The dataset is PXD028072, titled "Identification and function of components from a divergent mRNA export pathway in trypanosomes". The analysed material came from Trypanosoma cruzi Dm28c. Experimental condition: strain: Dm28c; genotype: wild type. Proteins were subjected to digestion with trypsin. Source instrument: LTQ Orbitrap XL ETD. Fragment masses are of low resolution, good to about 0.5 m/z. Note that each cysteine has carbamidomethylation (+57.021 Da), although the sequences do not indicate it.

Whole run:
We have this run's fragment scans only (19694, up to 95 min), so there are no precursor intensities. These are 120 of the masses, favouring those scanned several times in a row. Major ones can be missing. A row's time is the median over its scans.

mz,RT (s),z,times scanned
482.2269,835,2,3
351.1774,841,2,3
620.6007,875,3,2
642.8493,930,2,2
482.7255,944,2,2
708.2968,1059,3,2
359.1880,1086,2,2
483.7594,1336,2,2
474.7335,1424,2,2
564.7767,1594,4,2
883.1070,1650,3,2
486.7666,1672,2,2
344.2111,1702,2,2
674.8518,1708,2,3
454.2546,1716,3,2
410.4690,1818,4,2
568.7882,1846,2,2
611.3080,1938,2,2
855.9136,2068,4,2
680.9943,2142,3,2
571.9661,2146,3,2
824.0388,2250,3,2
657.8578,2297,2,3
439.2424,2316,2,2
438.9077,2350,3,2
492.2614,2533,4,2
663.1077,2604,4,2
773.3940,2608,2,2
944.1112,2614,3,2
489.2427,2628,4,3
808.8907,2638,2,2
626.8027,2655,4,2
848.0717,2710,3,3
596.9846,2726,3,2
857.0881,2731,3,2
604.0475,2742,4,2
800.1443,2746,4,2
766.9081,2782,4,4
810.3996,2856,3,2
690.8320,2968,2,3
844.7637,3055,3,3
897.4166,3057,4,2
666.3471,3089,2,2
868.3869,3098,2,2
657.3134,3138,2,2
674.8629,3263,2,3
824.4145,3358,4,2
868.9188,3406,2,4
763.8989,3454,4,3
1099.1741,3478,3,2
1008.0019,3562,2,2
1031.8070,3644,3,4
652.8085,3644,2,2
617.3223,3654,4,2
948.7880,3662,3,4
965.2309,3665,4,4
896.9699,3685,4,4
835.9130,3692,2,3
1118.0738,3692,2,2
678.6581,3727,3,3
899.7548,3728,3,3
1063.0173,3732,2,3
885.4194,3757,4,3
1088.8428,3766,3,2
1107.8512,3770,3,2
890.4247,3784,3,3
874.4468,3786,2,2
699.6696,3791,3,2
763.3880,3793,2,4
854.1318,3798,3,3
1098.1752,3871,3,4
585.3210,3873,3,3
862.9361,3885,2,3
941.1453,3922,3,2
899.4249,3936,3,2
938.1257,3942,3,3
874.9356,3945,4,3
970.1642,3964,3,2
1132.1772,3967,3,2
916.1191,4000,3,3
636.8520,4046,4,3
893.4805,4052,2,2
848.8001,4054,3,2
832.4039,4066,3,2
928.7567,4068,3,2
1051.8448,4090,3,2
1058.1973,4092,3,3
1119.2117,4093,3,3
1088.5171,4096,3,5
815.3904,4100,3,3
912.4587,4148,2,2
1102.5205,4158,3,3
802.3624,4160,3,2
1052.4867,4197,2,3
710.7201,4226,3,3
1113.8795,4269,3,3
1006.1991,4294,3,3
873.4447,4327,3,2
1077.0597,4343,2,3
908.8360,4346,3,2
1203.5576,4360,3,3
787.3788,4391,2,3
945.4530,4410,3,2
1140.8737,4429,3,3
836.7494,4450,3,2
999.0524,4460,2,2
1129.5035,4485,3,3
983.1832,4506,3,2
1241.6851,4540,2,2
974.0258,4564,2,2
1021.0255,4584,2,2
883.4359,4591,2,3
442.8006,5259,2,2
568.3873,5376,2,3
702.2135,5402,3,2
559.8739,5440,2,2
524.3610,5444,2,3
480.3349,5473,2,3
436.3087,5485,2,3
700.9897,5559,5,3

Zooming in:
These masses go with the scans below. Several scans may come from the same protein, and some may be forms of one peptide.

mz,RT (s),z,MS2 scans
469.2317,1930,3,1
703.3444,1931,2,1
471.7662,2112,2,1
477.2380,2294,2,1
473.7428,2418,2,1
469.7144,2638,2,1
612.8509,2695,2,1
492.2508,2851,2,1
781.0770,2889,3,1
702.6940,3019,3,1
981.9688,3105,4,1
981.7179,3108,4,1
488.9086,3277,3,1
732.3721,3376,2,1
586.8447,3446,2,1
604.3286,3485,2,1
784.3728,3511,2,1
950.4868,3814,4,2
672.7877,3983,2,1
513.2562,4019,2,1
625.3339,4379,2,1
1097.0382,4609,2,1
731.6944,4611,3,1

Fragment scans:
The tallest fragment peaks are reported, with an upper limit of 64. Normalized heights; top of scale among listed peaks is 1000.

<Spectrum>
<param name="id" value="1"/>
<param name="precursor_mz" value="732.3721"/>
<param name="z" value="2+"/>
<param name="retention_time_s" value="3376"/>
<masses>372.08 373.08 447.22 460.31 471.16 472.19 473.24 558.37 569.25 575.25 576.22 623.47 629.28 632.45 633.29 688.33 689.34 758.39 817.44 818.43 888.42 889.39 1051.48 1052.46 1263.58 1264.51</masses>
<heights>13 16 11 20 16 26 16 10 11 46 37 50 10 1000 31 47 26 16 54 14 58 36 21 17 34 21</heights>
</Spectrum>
Identified fragments:
460.31,y4
575.25,y5
688.33,y6
817.44,y7
888.42,y8
1051.48,y9
1263.58,y11
632.45,y11 2+
576.22,b5
889.39,b8
623.47,y11-H2O 2+
629.28,b6-H2O
689.34,y6 isotope
818.43,y7 isotope
1052.46,y9 isotope
1264.51,y11 isotope
What it could be: {"SLPDYAELDTIAR": "confident, 99%"}
From: Transmembrane protein (TCDM_01051, V5BQW5)

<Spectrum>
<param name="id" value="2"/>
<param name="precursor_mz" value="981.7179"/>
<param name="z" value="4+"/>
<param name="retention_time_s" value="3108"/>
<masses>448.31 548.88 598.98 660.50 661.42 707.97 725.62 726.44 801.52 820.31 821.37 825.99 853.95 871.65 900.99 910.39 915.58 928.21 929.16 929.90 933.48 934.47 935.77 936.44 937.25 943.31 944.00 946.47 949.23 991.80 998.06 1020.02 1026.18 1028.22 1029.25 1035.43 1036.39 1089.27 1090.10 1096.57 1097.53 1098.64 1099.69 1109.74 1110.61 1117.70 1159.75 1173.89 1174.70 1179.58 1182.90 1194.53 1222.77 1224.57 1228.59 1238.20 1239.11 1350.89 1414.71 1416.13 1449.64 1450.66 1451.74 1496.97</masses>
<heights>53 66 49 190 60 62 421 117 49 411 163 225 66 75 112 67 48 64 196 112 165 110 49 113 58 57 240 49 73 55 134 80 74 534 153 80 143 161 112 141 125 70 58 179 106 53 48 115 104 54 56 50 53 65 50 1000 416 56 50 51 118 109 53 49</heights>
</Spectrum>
Identified fragments:
448.31,y4
660.50,y6
820.31,y7
933.48,y8
1096.57,y9
548.88,y9 2+
1224.57,y10
1449.64,y13
725.62,y13 2+
853.95,y15 2+
929.16,b16 2+
1028.22,b18 2+
1109.74,b19 2+
1173.89,b20 2+
1238.20,b21 2+
825.99,b21 3+
1350.89,b24 2+
900.99,b24 3+
1414.71,b25 2+
998.06,b26 3+
915.58,y8-H2O
661.42,y6 isotope
821.37,y7 isotope
934.47,y8 isotope
1097.53,y9 isotope
1450.66,y13 isotope
What it could be: {"IRPDDFNRNPTQGSEEVVYQEPGAQYICPDTSLK": "fairly confident, 90%"}
From: Uncharacterized protein (TCDM_10416, V5BC23)

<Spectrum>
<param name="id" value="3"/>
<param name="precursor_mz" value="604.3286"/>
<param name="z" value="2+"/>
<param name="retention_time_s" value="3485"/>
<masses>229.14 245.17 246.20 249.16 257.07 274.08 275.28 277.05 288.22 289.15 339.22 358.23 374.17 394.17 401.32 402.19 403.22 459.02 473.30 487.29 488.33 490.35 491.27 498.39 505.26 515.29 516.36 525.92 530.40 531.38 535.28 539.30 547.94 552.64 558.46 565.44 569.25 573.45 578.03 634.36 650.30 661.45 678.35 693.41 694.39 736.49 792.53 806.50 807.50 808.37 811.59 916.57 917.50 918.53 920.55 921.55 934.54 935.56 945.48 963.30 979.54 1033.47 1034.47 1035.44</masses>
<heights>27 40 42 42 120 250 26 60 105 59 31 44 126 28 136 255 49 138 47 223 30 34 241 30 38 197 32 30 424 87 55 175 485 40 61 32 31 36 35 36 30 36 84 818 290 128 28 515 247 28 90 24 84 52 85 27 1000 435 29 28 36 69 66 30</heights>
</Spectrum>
Identified fragments:
288.22,y2
401.32,y3
530.40,y4
693.41,y5
806.50,y6
934.54,y7
547.94,y8 2+
274.08,b2
402.19,b3
515.29,b4
678.35,b5
920.55,b7
1033.47,b8
916.57,y7-H2O
917.50,y7-NH3
459.02,y7-H2O 2+
246.20,a2
374.17,a3
487.29,a4
650.30,a5
403.22,b3 isotope
516.36,b4 isotope
531.38,y4 isotope
694.39,y5 isotope
807.50,y6 isotope
918.53,y7-NH3 isotope
921.55,b7 isotope
935.56,y7 isotope
What it could be: {"LCQLYELLR": "confident, 99%"}
From: Uncharacterized protein (TCDM_10416, V5BC23)

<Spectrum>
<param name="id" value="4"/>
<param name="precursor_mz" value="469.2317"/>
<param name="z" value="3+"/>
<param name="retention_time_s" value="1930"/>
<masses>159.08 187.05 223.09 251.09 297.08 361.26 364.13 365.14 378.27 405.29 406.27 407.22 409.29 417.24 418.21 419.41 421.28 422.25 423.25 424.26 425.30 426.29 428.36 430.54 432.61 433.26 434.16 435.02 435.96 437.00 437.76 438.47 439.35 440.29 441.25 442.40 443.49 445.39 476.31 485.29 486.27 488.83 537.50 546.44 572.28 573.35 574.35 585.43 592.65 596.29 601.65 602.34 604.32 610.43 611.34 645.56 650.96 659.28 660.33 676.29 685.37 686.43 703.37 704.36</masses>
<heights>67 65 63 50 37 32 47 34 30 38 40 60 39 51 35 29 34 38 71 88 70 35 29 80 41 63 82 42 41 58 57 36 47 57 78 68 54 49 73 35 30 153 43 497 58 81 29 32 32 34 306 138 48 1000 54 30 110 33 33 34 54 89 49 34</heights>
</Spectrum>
Identified fragments:
361.26,y3
476.31,y4
488.83,y9 2+
546.44,y10 2+
610.43,y11 2+
187.05,b2
686.43,y6-H2O
What it could be: {"DAQDSGKDIDLTK": "confident, 99%"}
From: Transmembrane protein (TCDM_01051, V5BQW5)

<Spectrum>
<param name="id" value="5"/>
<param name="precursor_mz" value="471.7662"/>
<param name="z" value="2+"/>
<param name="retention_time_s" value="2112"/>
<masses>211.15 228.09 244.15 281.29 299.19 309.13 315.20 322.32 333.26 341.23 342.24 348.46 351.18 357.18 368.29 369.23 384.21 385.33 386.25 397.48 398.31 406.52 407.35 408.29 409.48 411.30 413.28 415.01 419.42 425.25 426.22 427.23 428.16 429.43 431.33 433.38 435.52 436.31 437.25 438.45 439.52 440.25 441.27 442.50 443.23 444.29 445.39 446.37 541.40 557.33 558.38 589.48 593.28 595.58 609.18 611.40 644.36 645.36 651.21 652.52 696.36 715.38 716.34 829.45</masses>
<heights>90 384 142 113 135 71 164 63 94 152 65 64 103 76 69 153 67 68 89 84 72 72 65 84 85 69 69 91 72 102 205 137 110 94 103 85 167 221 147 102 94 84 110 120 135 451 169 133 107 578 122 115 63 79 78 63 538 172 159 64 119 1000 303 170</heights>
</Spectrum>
Identified fragments:
244.15,y2
315.20,y3
444.29,y4
557.33,y5
644.36,y6
715.38,y7
829.45,y8
228.09,b2
299.19,b3
386.25,b4
426.22,y4-H2O
211.15,b2-NH3
368.29,b4-H2O
611.40,b6-NH3
445.39,y4 isotope
558.38,y5 isotope
645.36,y6 isotope
716.34,y7 isotope
What it could be: {"LNASLEAPK": "confident, 99%"}
From: Uncharacterized protein (TCDM_10416, V5BC23)

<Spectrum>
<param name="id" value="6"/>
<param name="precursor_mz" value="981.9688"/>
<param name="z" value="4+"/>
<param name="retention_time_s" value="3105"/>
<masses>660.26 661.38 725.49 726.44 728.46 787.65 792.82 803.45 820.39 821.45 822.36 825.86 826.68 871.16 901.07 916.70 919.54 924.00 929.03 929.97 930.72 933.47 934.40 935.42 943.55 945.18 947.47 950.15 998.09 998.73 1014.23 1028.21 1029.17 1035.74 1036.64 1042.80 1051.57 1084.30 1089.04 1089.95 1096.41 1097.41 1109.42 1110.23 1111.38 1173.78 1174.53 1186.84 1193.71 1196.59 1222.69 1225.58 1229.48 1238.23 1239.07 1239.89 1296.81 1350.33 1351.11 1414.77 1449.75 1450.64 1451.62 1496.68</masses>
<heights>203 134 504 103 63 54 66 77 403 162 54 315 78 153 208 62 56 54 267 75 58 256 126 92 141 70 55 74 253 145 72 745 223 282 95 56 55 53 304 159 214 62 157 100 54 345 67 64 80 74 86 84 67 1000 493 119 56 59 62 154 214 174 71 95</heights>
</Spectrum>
Identified fragments:
660.26,y6
820.39,y7
933.47,y8
1096.41,y9
1449.75,y13
725.49,y13 2+
1350.33,y24 2+
1225.58,b10
929.03,b16 2+
1028.21,b18 2+
1109.42,b19 2+
1173.78,b20 2+
1238.23,b21 2+
825.86,b21 3+
901.07,b24 3+
1414.77,b25 2+
943.55,b25 3+
1496.68,b26 2+
998.09,b26 3+
1035.74,b27 3+
1089.04,b28 3+
803.45,y7-NH3
821.45,y7 isotope
934.40,y8 isotope
1097.41,y9 isotope
1450.64,y13 isotope
What it could be: {"IRPDDFNRNPTQGSEEVVYQEPGAQYICPDTSLK at M+1": "fairly confident, 90%"}
From: Uncharacterized protein (TCDM_10416, V5BC23)

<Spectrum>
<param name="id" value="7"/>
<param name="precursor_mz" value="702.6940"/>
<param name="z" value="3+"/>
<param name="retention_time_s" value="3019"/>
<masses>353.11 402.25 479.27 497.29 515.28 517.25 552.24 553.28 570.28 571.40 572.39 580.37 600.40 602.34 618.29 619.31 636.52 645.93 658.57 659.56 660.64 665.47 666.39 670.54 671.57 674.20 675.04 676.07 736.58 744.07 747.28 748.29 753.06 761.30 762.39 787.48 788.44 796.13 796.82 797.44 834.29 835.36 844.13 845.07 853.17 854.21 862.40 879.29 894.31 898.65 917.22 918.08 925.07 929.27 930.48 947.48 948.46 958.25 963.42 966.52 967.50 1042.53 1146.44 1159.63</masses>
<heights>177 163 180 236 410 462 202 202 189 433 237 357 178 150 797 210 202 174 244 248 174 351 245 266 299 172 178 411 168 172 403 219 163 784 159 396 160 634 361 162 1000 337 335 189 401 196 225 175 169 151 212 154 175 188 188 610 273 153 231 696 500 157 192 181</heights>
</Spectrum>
Identified fragments:
402.25,y3
517.25,y4
618.29,y5
747.28,y6
834.29,y7
947.48,y8
675.04,y12 2+
753.06,y14 2+
796.82,y15 2+
515.28,b6
602.34,b7
1159.63,b13
580.37,b13 2+
917.22,b19 2+
966.52,b20 2+
497.29,b6-H2O
1042.53,b12-H2O
571.40,b13-H2O 2+
844.13,b18-H2O 2+ or y16-H2O 2+
853.17,y16 2+ or b18 2+
619.31,y5 isotope
748.29,y6 isotope
835.36,y7 isotope
948.46,y8 isotope
What it could be: {"ATASAISVGSQSVLSETDQVR": "confident, 99%"}
From: Uncharacterized protein (TCDM_10416, V5BC23)

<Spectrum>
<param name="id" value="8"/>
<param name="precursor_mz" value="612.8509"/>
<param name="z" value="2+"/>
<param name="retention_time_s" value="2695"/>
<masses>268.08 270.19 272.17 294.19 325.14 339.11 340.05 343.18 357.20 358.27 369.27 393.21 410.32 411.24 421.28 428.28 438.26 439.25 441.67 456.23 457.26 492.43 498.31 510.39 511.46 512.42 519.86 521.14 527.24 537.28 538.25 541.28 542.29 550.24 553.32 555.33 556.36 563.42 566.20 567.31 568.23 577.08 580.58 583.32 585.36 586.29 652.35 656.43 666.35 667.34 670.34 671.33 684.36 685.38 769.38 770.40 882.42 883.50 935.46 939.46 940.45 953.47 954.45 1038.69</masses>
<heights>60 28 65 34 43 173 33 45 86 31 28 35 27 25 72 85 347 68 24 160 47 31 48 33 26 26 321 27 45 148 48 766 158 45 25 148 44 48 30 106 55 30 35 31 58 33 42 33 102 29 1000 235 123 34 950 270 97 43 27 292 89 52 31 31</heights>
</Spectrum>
Identified fragments:
272.17,y2
541.28,y5
670.34,y6
769.38,y7
939.46,y9
519.86,y10 2+
456.23,b5
555.33,b6
684.36,b7
953.47,b10
652.35,y6-H2O
268.08,b3-H2O
438.26,b5-H2O
537.28,b6-H2O
666.35,b7-H2O
935.46,b10-H2O
428.28,a5
882.42,y8 or b9
457.26,b5 isotope
538.25,b6-H2O isotope
542.29,y5 isotope
556.36,b6 isotope
667.34,b7-H2O isotope
671.33,y6 isotope
685.38,b7 isotope
770.40,y7 isotope
940.45,y9 isotope
954.45,b10 isotope
What it could be: {"VSVGLVEPTAPR": "confident, 99%"}
From: Transmembrane protein (TCDM_01051, V5BQW5)

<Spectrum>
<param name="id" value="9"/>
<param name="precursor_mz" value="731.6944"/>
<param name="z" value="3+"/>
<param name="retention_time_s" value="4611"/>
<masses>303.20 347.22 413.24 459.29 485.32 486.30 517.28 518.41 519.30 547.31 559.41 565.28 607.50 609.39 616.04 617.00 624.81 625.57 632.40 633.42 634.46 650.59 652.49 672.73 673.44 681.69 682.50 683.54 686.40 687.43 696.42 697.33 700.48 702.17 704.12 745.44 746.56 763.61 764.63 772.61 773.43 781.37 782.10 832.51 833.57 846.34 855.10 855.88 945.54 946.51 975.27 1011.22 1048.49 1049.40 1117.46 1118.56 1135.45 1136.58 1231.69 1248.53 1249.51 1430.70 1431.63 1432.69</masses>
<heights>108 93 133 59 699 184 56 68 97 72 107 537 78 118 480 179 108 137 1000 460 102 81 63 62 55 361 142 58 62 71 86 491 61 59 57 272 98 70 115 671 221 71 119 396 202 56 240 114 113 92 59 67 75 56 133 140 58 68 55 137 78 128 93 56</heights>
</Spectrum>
Identified fragments:
485.32,y4
632.40,y5
745.44,y6
832.51,y7
945.54,y8
687.43,y12 2+
975.27,y17 2+
1048.49,b9
1135.45,b10
1248.53,b11
624.81,b11 2+
681.69,b12 2+
781.37,b14 2+
855.10,b15 2+
1117.46,b10-H2O
559.41,b10-H2O 2+
616.04,b11-H2O 2+
1430.70,b13-H2O
772.61,b14-H2O 2+
486.30,y4 isotope
633.42,y5 isotope
746.56,y6 isotope
833.57,y7 isotope
1049.40,b9 isotope
1249.51,b11 isotope
1431.63,b13-H2O isotope
What it could be: {"MLNGDECDLSILSLFPNVR": "confident, 99%"}
From: Transmembrane protein (TCDM_01051, V5BQW5)

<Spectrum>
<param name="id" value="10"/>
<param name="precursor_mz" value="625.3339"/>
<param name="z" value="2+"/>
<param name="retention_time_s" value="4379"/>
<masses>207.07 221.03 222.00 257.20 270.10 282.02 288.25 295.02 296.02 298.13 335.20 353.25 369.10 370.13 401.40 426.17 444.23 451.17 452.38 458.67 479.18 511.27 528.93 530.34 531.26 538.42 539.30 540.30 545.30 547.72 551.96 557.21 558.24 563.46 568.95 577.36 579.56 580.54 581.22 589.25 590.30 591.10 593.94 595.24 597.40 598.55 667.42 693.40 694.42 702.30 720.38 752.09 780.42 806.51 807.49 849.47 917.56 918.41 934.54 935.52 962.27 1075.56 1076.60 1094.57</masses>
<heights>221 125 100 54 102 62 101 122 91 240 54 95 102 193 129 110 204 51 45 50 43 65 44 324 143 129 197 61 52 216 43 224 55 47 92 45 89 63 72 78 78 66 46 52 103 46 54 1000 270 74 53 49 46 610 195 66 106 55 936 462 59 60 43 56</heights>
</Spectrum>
Against scan 3, this peptide measures about 42.01 Da heavier. Recurring here: scan 3's y2, y3, y4, y5, y6, y7 and y8 2+. Shifted by that mass: that scan's b3 to 444.23, b4 to 557.21, b5 to 720.38, b8 to 1075.56.
Identified fragments:
288.25,y2
401.40,y3
530.34,y4
693.40,y5
806.51,y6
934.54,y7
1094.57,y8
547.72,y8 2+
444.23,b3
557.21,b4
720.38,b5
849.47,b6
1075.56,b8
917.56,y7-NH3
298.13,b2-H2O
426.17,b3-H2O
539.30,b4-H2O
702.30,b5-H2O
531.26,y4 isotope
558.24,b4 isotope
694.42,y5 isotope
807.49,y6 isotope
918.41,y7-NH3 isotope
935.52,y7 isotope
What it could be: {"(+42.01)-LCQLYELLR": "leaning, 80%"}
From: Uncharacterized protein (TCDM_10416, V5BC23), if the peptide is right

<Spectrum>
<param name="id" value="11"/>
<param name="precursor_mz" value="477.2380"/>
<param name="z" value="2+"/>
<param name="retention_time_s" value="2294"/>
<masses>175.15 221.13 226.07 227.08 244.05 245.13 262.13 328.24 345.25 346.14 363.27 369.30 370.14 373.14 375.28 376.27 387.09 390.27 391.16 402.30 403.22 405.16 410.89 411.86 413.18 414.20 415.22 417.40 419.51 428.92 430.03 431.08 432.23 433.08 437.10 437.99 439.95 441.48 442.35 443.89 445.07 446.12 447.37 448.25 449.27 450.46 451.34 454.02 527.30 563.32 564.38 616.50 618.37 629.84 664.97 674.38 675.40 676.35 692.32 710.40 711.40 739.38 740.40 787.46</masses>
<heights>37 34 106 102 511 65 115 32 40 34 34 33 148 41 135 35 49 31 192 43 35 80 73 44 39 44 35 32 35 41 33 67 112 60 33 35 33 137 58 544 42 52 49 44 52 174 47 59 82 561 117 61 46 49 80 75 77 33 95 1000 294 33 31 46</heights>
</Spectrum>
Identified fragments:
175.15,y1
262.13,y2
375.28,y3
563.32,y5
710.40,y6
244.05,b2
391.16,b3
692.32,b6
226.07,b2-H2O
373.14,b3-H2O
674.38,b6-H2O
376.27,y3 isotope
564.38,y5 isotope
711.40,y6 isotope
What it could be: {"DQFSTLSR": "confident, 99%"}
From: Uncharacterized protein (TCDM_10416, V5BC23)

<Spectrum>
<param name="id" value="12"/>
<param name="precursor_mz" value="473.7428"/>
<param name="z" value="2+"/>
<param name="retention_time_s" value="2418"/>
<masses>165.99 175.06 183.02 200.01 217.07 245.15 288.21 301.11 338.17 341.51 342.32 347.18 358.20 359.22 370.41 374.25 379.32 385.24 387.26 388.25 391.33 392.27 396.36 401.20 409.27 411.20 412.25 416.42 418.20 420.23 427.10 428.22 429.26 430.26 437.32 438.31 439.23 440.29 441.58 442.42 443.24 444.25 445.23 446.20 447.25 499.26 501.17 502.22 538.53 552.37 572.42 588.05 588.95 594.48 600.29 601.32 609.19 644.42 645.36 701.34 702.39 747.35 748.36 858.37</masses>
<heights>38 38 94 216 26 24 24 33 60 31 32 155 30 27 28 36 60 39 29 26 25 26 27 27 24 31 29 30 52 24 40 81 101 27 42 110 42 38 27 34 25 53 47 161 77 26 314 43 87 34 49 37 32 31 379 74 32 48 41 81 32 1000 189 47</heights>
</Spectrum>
Identified fragments:
175.06,y1
338.17,y2
501.17,y3
600.29,y4
747.35,y5
438.31,y6 2+
200.01,b2
347.18,b3
446.20,b4
609.19,b5
858.37,y6-NH3
183.02,b2-NH3
428.22,b4-H2O
429.26,b4-NH3
418.20,a4
430.26,b4-NH3 isotope
502.22,y3 isotope
601.32,y4 isotope
748.36,y5 isotope
What it could be: {"AQFVYYR": "confident, 99%"}
From: Transmembrane protein (TCDM_01051, V5BQW5)

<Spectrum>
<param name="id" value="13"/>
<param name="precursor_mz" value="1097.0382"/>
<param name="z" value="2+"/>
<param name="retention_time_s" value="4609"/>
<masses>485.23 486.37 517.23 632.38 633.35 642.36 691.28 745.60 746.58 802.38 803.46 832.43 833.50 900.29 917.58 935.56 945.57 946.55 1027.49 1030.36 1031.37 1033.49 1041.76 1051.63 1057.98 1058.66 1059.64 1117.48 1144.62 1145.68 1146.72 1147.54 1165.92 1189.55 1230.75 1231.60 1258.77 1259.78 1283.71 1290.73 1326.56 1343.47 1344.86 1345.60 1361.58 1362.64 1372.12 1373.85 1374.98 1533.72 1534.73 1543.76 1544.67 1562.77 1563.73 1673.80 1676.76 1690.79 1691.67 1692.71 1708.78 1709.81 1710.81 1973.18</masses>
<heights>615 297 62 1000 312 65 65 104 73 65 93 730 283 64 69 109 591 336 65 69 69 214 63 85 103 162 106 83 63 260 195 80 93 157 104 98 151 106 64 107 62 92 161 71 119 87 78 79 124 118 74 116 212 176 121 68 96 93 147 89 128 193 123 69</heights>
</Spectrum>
The same neutral mass as scan 9, in a different charge state and at about the same time. Shared peaks include scan 9's y4, y5, y6, y7 and y8.
Identified fragments:
485.23,y4
632.38,y5
745.60,y6
832.43,y7
945.57,y8
1058.66,y9
1145.68,y10
1258.77,y11
1373.85,y12
1533.72,y13
1361.58,b12
1708.78,b15
1041.76,y9-NH3
642.36,b6-H2O
802.38,b7-H2O
1030.36,b9-H2O
1031.37,b9-NH3
1117.48,b10-H2O
1543.76,b14-H2O
1544.67,b14-NH3
1690.79,b15-H2O
1691.67,b15-NH3
633.35,y5 isotope
833.50,y7 isotope
946.55,y8 isotope
1059.64,y9 isotope
1146.72,y10 isotope
1259.78,y11 isotope
1362.64,b12 isotope
1534.73,y13 isotope
1692.71,b15-NH3 isotope
What it could be: {"MLNGDECDLSILSLFPNVR": "confident, 99%"}
From: Transmembrane protein (TCDM_01051, V5BQW5)

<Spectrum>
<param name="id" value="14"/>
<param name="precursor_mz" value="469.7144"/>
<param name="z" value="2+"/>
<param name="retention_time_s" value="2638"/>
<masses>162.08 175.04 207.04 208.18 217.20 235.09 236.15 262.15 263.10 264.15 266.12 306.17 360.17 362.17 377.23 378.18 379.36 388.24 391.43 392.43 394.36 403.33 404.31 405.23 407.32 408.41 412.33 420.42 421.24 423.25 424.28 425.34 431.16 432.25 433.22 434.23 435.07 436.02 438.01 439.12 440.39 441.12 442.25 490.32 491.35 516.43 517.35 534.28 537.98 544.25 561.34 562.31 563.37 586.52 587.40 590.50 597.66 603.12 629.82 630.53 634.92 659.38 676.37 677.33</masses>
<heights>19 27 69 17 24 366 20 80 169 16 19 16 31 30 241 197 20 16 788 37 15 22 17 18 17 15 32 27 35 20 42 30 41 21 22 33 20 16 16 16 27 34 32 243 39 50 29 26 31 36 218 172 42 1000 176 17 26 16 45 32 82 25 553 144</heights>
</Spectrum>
Identified fragments:
262.15,y2
377.23,y3
490.32,y4
561.34,y5
676.37,y6
263.10,b2
378.18,b3
562.31,b5
677.33,b6
431.16,b4-H2O
235.09,a2
421.24,a4
534.28,a5
379.36,b3 isotope
491.35,y4 isotope
563.37,b5 isotope
What it could be: {"DFDALDSR": "confident, 99%"}
From: Transmembrane protein (TCDM_01051, V5BQW5)

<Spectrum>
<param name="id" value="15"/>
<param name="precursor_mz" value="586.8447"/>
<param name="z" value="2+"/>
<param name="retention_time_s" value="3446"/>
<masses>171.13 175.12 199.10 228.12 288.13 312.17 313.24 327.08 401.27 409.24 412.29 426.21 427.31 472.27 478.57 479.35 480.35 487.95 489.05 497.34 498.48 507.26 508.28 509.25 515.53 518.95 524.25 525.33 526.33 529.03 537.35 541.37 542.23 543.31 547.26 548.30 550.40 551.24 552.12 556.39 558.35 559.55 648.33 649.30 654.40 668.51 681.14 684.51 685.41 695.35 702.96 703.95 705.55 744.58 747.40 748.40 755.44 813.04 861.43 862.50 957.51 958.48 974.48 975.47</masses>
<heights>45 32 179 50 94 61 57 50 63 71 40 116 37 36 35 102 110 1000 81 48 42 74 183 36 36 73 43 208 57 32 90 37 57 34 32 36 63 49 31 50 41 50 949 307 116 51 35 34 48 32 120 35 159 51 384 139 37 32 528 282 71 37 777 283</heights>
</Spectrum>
Identified fragments:
175.12,y1
288.13,y2
401.27,y3
648.33,y5
747.40,y6
861.43,y7
974.48,y8
487.95,y8 2+
537.35,y9 2+
199.10,b2
312.17,b3
426.21,b4
525.33,b5
685.41,b6
957.51,y8-NH3
409.24,b4-NH3
507.26,b5-H2O
508.28,b5-NH3
171.13,a2
497.34,a5
427.31,b4 isotope
509.25,b5-NH3 isotope
526.33,b5 isotope
649.30,y5 isotope
748.40,y6 isotope
862.50,y7 isotope
958.48,y8-NH3 isotope
975.47,y8 isotope
What it could be: {"VVLNVCSILR": "confident, 99%"}
From: Uncharacterized protein (TCDM_10416, V5BC23)

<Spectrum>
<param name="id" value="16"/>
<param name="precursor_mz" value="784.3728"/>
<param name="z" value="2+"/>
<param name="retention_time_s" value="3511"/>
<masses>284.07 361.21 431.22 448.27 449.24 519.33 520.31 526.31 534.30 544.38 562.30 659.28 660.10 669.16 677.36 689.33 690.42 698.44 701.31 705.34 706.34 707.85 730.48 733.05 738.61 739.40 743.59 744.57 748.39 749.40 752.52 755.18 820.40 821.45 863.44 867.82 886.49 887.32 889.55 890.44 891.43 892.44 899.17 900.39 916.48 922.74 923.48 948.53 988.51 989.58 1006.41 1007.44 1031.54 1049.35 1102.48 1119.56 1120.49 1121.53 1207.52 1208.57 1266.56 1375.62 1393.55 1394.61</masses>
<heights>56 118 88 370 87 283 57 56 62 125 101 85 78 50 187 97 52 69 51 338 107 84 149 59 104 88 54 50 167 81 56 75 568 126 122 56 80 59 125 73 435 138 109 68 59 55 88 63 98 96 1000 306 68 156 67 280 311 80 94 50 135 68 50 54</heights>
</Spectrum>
Identified fragments:
361.21,y3
448.27,y4
519.33,y5
705.34,y6
820.40,y7
891.43,y8
1006.41,y9
1119.56,y10
1266.56,y11
698.44,y12 2+
449.24,b4
562.30,b5
677.36,b6
748.39,b7
863.44,b8
1049.35,b9
1120.49,b10
1207.52,b11
1393.55,b13
988.51,y9-H2O
689.33,y12-H2O 2+
284.07,b3-H2O
544.38,b5-H2O
659.28,b6-H2O
1031.54,b9-H2O
1375.62,b13-H2O
534.30,a5
431.22,b4-H2O or y4-NH3
520.31,y5 isotope
706.34,y6 isotope
749.40,b7 isotope
821.45,y7 isotope
892.44,y8 isotope
1007.44,y9 isotope
1121.53,b10 isotope
1208.57,b11 isotope
1394.61,b13 isotope
What it could be: {"ATEFLDADWASSVR": "confident, 99%"}
From: Uncharacterized protein (TCDM_10416, V5BC23)

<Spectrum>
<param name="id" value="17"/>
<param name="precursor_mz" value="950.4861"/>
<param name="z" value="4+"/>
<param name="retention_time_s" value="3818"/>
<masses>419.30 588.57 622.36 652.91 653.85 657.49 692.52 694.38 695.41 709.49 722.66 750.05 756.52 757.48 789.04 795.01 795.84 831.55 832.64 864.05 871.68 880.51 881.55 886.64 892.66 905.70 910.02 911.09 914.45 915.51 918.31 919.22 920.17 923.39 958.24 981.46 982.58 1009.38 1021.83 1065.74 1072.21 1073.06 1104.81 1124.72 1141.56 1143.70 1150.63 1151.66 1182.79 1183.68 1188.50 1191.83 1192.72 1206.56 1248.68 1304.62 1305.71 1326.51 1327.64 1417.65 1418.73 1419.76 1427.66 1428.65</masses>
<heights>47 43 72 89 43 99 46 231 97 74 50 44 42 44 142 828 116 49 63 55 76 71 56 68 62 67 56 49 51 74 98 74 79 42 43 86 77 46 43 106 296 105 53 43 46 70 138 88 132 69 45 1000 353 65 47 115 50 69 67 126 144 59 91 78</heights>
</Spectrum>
Identified fragments:
419.30,y3
1072.21,y20 2+
1191.83,y23 2+
795.01,y23 3+
981.46,b10
652.91,b13 2+
1417.65,b14
1182.79,y23-H2O 2+
1065.74,y31-H2O 3+
789.04,y23-H2O 3+ or y23-NH3 3+
1304.62,b13 or y25 2+
What it could be: {"ALASDEPPAEPLLIPAATEGNGLQGATLEPANRDPFR": "leaning, 80%"}
From: Uncharacterized protein (TCDM_10416, V5BC23), if the peptide is right

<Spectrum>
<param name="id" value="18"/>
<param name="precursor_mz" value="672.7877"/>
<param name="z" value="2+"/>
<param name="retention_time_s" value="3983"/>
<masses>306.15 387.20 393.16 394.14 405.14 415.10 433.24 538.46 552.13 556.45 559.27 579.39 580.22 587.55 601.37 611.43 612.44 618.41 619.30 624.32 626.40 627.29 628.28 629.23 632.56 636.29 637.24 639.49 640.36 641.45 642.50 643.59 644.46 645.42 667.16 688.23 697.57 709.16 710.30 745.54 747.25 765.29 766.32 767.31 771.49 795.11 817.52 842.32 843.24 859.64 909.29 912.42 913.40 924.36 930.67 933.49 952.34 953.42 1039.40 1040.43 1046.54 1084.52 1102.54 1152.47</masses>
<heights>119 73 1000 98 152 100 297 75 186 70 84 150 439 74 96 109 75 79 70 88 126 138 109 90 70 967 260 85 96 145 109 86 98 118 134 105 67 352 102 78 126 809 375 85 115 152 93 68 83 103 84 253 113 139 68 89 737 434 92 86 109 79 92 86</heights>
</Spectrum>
Identified fragments:
306.15,y2
393.16,y3
579.39,y4
636.29,y5
765.29,y6
912.42,y7
538.46,y8 2+
433.24,b4
580.22,b5
709.16,b6
952.34,b8
1039.40,b9
618.41,y5-H2O
415.10,b4-H2O
1152.47,b10-H2O
405.14,a4
924.36,a8
394.14,y3 isotope
637.24,y5 isotope
710.30,b6 isotope
913.40,y7 isotope
953.42,b8 isotope
What it could be: {"(-17.03)-QGTYFEGWSMR": "confident, 99%"}
From: Uncharacterized protein (TCDM_10416, V5BC23)

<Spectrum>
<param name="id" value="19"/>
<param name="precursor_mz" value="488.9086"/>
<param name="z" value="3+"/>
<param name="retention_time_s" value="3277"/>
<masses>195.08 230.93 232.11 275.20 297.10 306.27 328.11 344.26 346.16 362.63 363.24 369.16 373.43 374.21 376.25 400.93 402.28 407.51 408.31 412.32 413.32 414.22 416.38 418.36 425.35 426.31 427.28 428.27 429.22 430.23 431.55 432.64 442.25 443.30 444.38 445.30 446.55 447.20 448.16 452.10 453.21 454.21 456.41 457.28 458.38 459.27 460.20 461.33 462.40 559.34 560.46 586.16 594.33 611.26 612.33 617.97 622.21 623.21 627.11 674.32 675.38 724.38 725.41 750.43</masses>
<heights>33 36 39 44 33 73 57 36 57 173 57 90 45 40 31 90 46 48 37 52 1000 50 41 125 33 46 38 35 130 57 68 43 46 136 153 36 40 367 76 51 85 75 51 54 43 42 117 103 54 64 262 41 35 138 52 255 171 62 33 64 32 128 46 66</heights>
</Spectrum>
Identified fragments:
232.11,y2
369.16,y3
611.26,y5
724.38,y6
413.32,y7 2+
560.46,y9 2+
617.97,y10 2+
346.16,b3
622.21,b5-H2O
612.33,y5 isotope
623.21,b5-H2O isotope
725.41,y6 isotope
What it could be: {"ETDFFTLELHGR": "confident, 99%"}
From: Uncharacterized protein (TCDM_10416, V5BC23)

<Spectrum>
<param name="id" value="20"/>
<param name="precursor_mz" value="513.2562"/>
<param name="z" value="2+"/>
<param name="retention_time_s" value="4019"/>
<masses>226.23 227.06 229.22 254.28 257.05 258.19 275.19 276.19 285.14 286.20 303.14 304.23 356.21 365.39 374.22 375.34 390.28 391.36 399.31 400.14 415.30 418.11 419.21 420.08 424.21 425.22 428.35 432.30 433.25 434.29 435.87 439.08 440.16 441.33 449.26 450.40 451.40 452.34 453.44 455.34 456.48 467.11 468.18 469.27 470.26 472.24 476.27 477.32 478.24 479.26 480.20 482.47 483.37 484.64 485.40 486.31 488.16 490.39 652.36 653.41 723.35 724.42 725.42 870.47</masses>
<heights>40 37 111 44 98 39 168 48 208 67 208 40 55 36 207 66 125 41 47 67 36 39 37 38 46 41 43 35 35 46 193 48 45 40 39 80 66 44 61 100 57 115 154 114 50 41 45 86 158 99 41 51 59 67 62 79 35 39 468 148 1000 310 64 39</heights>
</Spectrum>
Identified fragments:
390.28,y3
652.36,y5
723.35,y6
870.47,y7
435.87,y7 2+
374.22,b3
356.21,b3-H2O
275.19,a2
285.14,b2-H2O or y2-H2O
303.14,b2 or y2
375.34,b3 isotope
391.36,y3 isotope
653.41,y5 isotope
724.42,y6 isotope
What it could be: {"(+42.01)-LFAFDSQR": "fairly confident, 90%"}
From: Uncharacterized protein (TCDM_10416, V5BC23)

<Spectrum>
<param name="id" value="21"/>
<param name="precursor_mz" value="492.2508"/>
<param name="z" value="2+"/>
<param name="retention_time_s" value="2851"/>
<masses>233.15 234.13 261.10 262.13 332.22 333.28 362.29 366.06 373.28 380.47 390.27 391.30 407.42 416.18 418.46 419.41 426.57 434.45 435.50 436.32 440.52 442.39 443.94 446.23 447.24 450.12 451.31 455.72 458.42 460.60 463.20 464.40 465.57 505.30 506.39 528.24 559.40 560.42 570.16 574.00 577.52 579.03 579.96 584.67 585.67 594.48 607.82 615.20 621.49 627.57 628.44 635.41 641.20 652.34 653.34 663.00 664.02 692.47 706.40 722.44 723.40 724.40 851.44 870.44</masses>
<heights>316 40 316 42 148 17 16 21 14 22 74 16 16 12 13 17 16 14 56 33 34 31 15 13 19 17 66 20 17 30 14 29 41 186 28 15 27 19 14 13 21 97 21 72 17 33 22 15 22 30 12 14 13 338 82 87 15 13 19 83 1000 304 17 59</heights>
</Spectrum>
Compared with scan 20, the neutral mass is about 42.01 Da lighter. The peaks in common include that scan's y3, y5, y6 and y7. Moved by the same mass: that scan's b3 to 332.22.
Identified fragments:
390.27,y3
505.30,y4
652.34,y5
723.40,y6
870.44,y7
261.10,b2
332.22,b3
233.15,a2
451.31,a4
391.30,y3 isotope
506.39,y4 isotope
653.34,y5 isotope
724.40,y6 isotope
What it could be: {"LFAFDSQR": "confident, 99%"}
From: Uncharacterized protein (TCDM_10416, V5BC23)

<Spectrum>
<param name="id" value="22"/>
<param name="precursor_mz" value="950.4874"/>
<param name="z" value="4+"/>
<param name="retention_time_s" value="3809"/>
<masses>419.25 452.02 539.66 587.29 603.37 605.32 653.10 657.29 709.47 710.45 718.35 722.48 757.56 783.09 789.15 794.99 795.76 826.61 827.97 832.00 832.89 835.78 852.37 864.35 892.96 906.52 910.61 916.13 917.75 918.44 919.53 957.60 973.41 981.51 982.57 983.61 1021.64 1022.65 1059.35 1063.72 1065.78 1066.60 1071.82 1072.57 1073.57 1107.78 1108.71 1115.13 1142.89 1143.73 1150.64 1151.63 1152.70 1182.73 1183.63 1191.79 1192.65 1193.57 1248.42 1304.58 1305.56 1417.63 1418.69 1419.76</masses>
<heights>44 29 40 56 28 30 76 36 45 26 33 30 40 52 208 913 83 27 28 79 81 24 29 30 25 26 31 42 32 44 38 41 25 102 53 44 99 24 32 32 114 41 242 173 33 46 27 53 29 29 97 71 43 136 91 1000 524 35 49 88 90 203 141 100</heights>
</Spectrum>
Identified fragments:
419.25,y3
1021.64,y19 2+
1107.78,y21 2+
1191.79,y23 2+
794.99,y23 3+
1248.42,y24 2+
832.89,y24 3+
587.29,b6
852.37,b9
981.51,b10
1417.63,b14
1182.73,y23-H2O 2+
1065.78,y31-H2O 3+
789.15,y23-H2O 3+ or y23-NH3 3+
1071.82,y31 3+ or y20 2+
1304.58,b13 or y25 2+
982.57,b10 isotope
1418.69,b14 isotope
What it could be: {"ALASDEPPAEPLLIPAATEGNGLQGATLEPANRDPFR": "fairly confident, 90%"}
From: Uncharacterized protein (TCDM_10416, V5BC23)

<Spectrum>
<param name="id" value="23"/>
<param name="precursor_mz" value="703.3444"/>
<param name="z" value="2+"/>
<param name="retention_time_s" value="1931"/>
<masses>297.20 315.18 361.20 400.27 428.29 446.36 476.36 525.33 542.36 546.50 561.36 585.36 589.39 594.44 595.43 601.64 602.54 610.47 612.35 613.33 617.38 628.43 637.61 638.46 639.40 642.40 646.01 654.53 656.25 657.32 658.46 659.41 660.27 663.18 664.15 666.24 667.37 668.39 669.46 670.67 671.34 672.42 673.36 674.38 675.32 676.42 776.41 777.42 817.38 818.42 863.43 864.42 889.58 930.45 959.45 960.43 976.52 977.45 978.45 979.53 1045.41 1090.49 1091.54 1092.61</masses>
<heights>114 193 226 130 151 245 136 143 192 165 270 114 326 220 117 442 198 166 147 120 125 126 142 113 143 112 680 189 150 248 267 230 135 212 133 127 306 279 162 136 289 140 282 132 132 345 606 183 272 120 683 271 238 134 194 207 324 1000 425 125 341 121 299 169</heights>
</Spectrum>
The same neutral mass as scan 4, in a different charge state and at about the same time. The peaks in common include scan 4's y3, y4, y10 2+ and y11 2+.
Identified fragments:
361.20,y3
476.36,y4
589.39,y5
889.58,y8
976.52,y9
1091.54,y10
546.50,y10 2+
610.47,y11 2+
646.01,y12 2+
315.18,b3
817.38,b8
930.45,b9
1045.41,b10
959.45,y9-NH3
297.20,b3-H2O
818.42,b8 isotope
1092.61,y10 isotope
What it could be: {"DAQDSGKDIDLTK": "confident, 99%"}
From: Transmembrane protein (TCDM_01051, V5BQW5)

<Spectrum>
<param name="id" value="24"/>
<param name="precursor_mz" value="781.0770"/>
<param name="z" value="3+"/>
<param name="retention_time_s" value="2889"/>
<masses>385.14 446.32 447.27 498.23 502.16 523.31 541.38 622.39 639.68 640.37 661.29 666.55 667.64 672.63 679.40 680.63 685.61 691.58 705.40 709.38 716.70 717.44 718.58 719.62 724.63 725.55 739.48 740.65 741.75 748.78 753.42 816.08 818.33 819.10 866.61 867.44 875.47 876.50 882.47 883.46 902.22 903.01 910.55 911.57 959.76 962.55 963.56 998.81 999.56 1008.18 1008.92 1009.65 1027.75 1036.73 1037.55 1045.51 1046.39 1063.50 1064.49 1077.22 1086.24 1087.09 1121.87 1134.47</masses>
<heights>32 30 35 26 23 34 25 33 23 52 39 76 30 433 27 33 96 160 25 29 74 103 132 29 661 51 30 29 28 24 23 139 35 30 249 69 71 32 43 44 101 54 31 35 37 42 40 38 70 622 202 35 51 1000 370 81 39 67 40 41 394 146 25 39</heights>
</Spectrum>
Identified fragments:
502.16,y4
717.44,y6
818.33,y7
875.47,y8
962.55,y9
1063.50,y10
1134.47,y11
816.08,y16 2+
866.61,y17 2+
902.22,y18 2+
1008.18,y20 2+
672.63,y20 3+
1036.73,y21 2+
691.58,y21 3+
1086.24,y22 2+
724.63,y22 3+
1045.51,y10-H2O
685.61,y21-H2O 3+
718.58,y22-H2O 3+
876.50,y8 isotope
1046.39,y10-H2O isotope
1064.49,y10 isotope
What it could be: {"VAVGPDATVVGLQATSGTNTFHAK": "confident, 99%"}
From: Transmembrane protein (TCDM_01051, V5BQW5)

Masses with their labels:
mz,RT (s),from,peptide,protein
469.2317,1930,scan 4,DAQDSGKDIDLTK,Transmembrane protein (V5BQW5)
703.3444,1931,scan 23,DAQDSGKDIDLTK,Transmembrane protein (V5BQW5)
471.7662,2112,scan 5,LNASLEAPK,Uncharacterized protein (V5BC23)
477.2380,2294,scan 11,DQFSTLSR,Uncharacterized protein (V5BC23)
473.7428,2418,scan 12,AQFVYYR,Transmembrane protein (V5BQW5)
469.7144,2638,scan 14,DFDALDSR,Transmembrane protein (V5BQW5)
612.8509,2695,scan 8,VSVGLVEPTAPR,Transmembrane protein (V5BQW5)
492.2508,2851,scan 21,LFAFDSQR,Uncharacterized protein (V5BC23)
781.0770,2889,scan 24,VAVGPDATVVGLQATSGTNTFHAK,Transmembrane protein (V5BQW5)
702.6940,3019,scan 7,ATASAISVGSQSVLSETDQVR,Uncharacterized protein (V5BC23)
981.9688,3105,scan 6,IRPDDFNRNPTQGSEEVVYQEPGAQYICPDTSLK at M+1,Uncharacterized protein (V5BC23)
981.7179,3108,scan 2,IRPDDFNRNPTQGSEEVVYQEPGAQYICPDTSLK,Uncharacterized protein (V5BC23)
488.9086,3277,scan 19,ETDFFTLELHGR,Uncharacterized protein (V5BC23)
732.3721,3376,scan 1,SLPDYAELDTIAR,Transmembrane protein (V5BQW5)
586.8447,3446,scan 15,VVLNVCSILR,Uncharacterized protein (V5BC23)
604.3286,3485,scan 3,LCQLYELLR,Uncharacterized protein (V5BC23)
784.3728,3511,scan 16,ATEFLDADWASSVR,Uncharacterized protein (V5BC23)
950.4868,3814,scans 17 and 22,ALASDEPPAEPLLIPAATEGNGLQGATLEPANRDPFR,Uncharacterized protein (V5BC23)
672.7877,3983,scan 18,(-17.03)-QGTYFEGWSMR,Uncharacterized protein (V5BC23)
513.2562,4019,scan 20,(+42.01)-LFAFDSQR,Uncharacterized protein (V5BC23)
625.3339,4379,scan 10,(+42.01)-LCQLYELLR (uncertain),"Uncharacterized protein (V5BC23), if the peptide is right"
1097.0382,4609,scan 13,MLNGDECDLSILSLFPNVR,Transmembrane protein (V5BQW5)
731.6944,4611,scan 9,MLNGDECDLSILSLFPNVR,Transmembrane protein (V5BQW5)

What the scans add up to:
- Scans 1, 4, 8, 9, 12, 13, 14, 23 and 24: 7 peptides of Transmembrane protein (TCDM_01051, V5BQW5). These scans cover residues 62-74, 83-89, 114-121, 131-173 and 176-200 of its 278 residues.
- Scans 2, 3, 5, 6, 7, 11, 15, 16, 18, 19, 20, 21 and 22: 11 peptides of Uncharacterized protein (TCDM_10416, V5BC23). These scans cover residues 9-27, 88-99, 102-155, 161-181, 360-369, 381-394 and 499-541 of its 575 residues. Scans 10 and 17 may belong here too.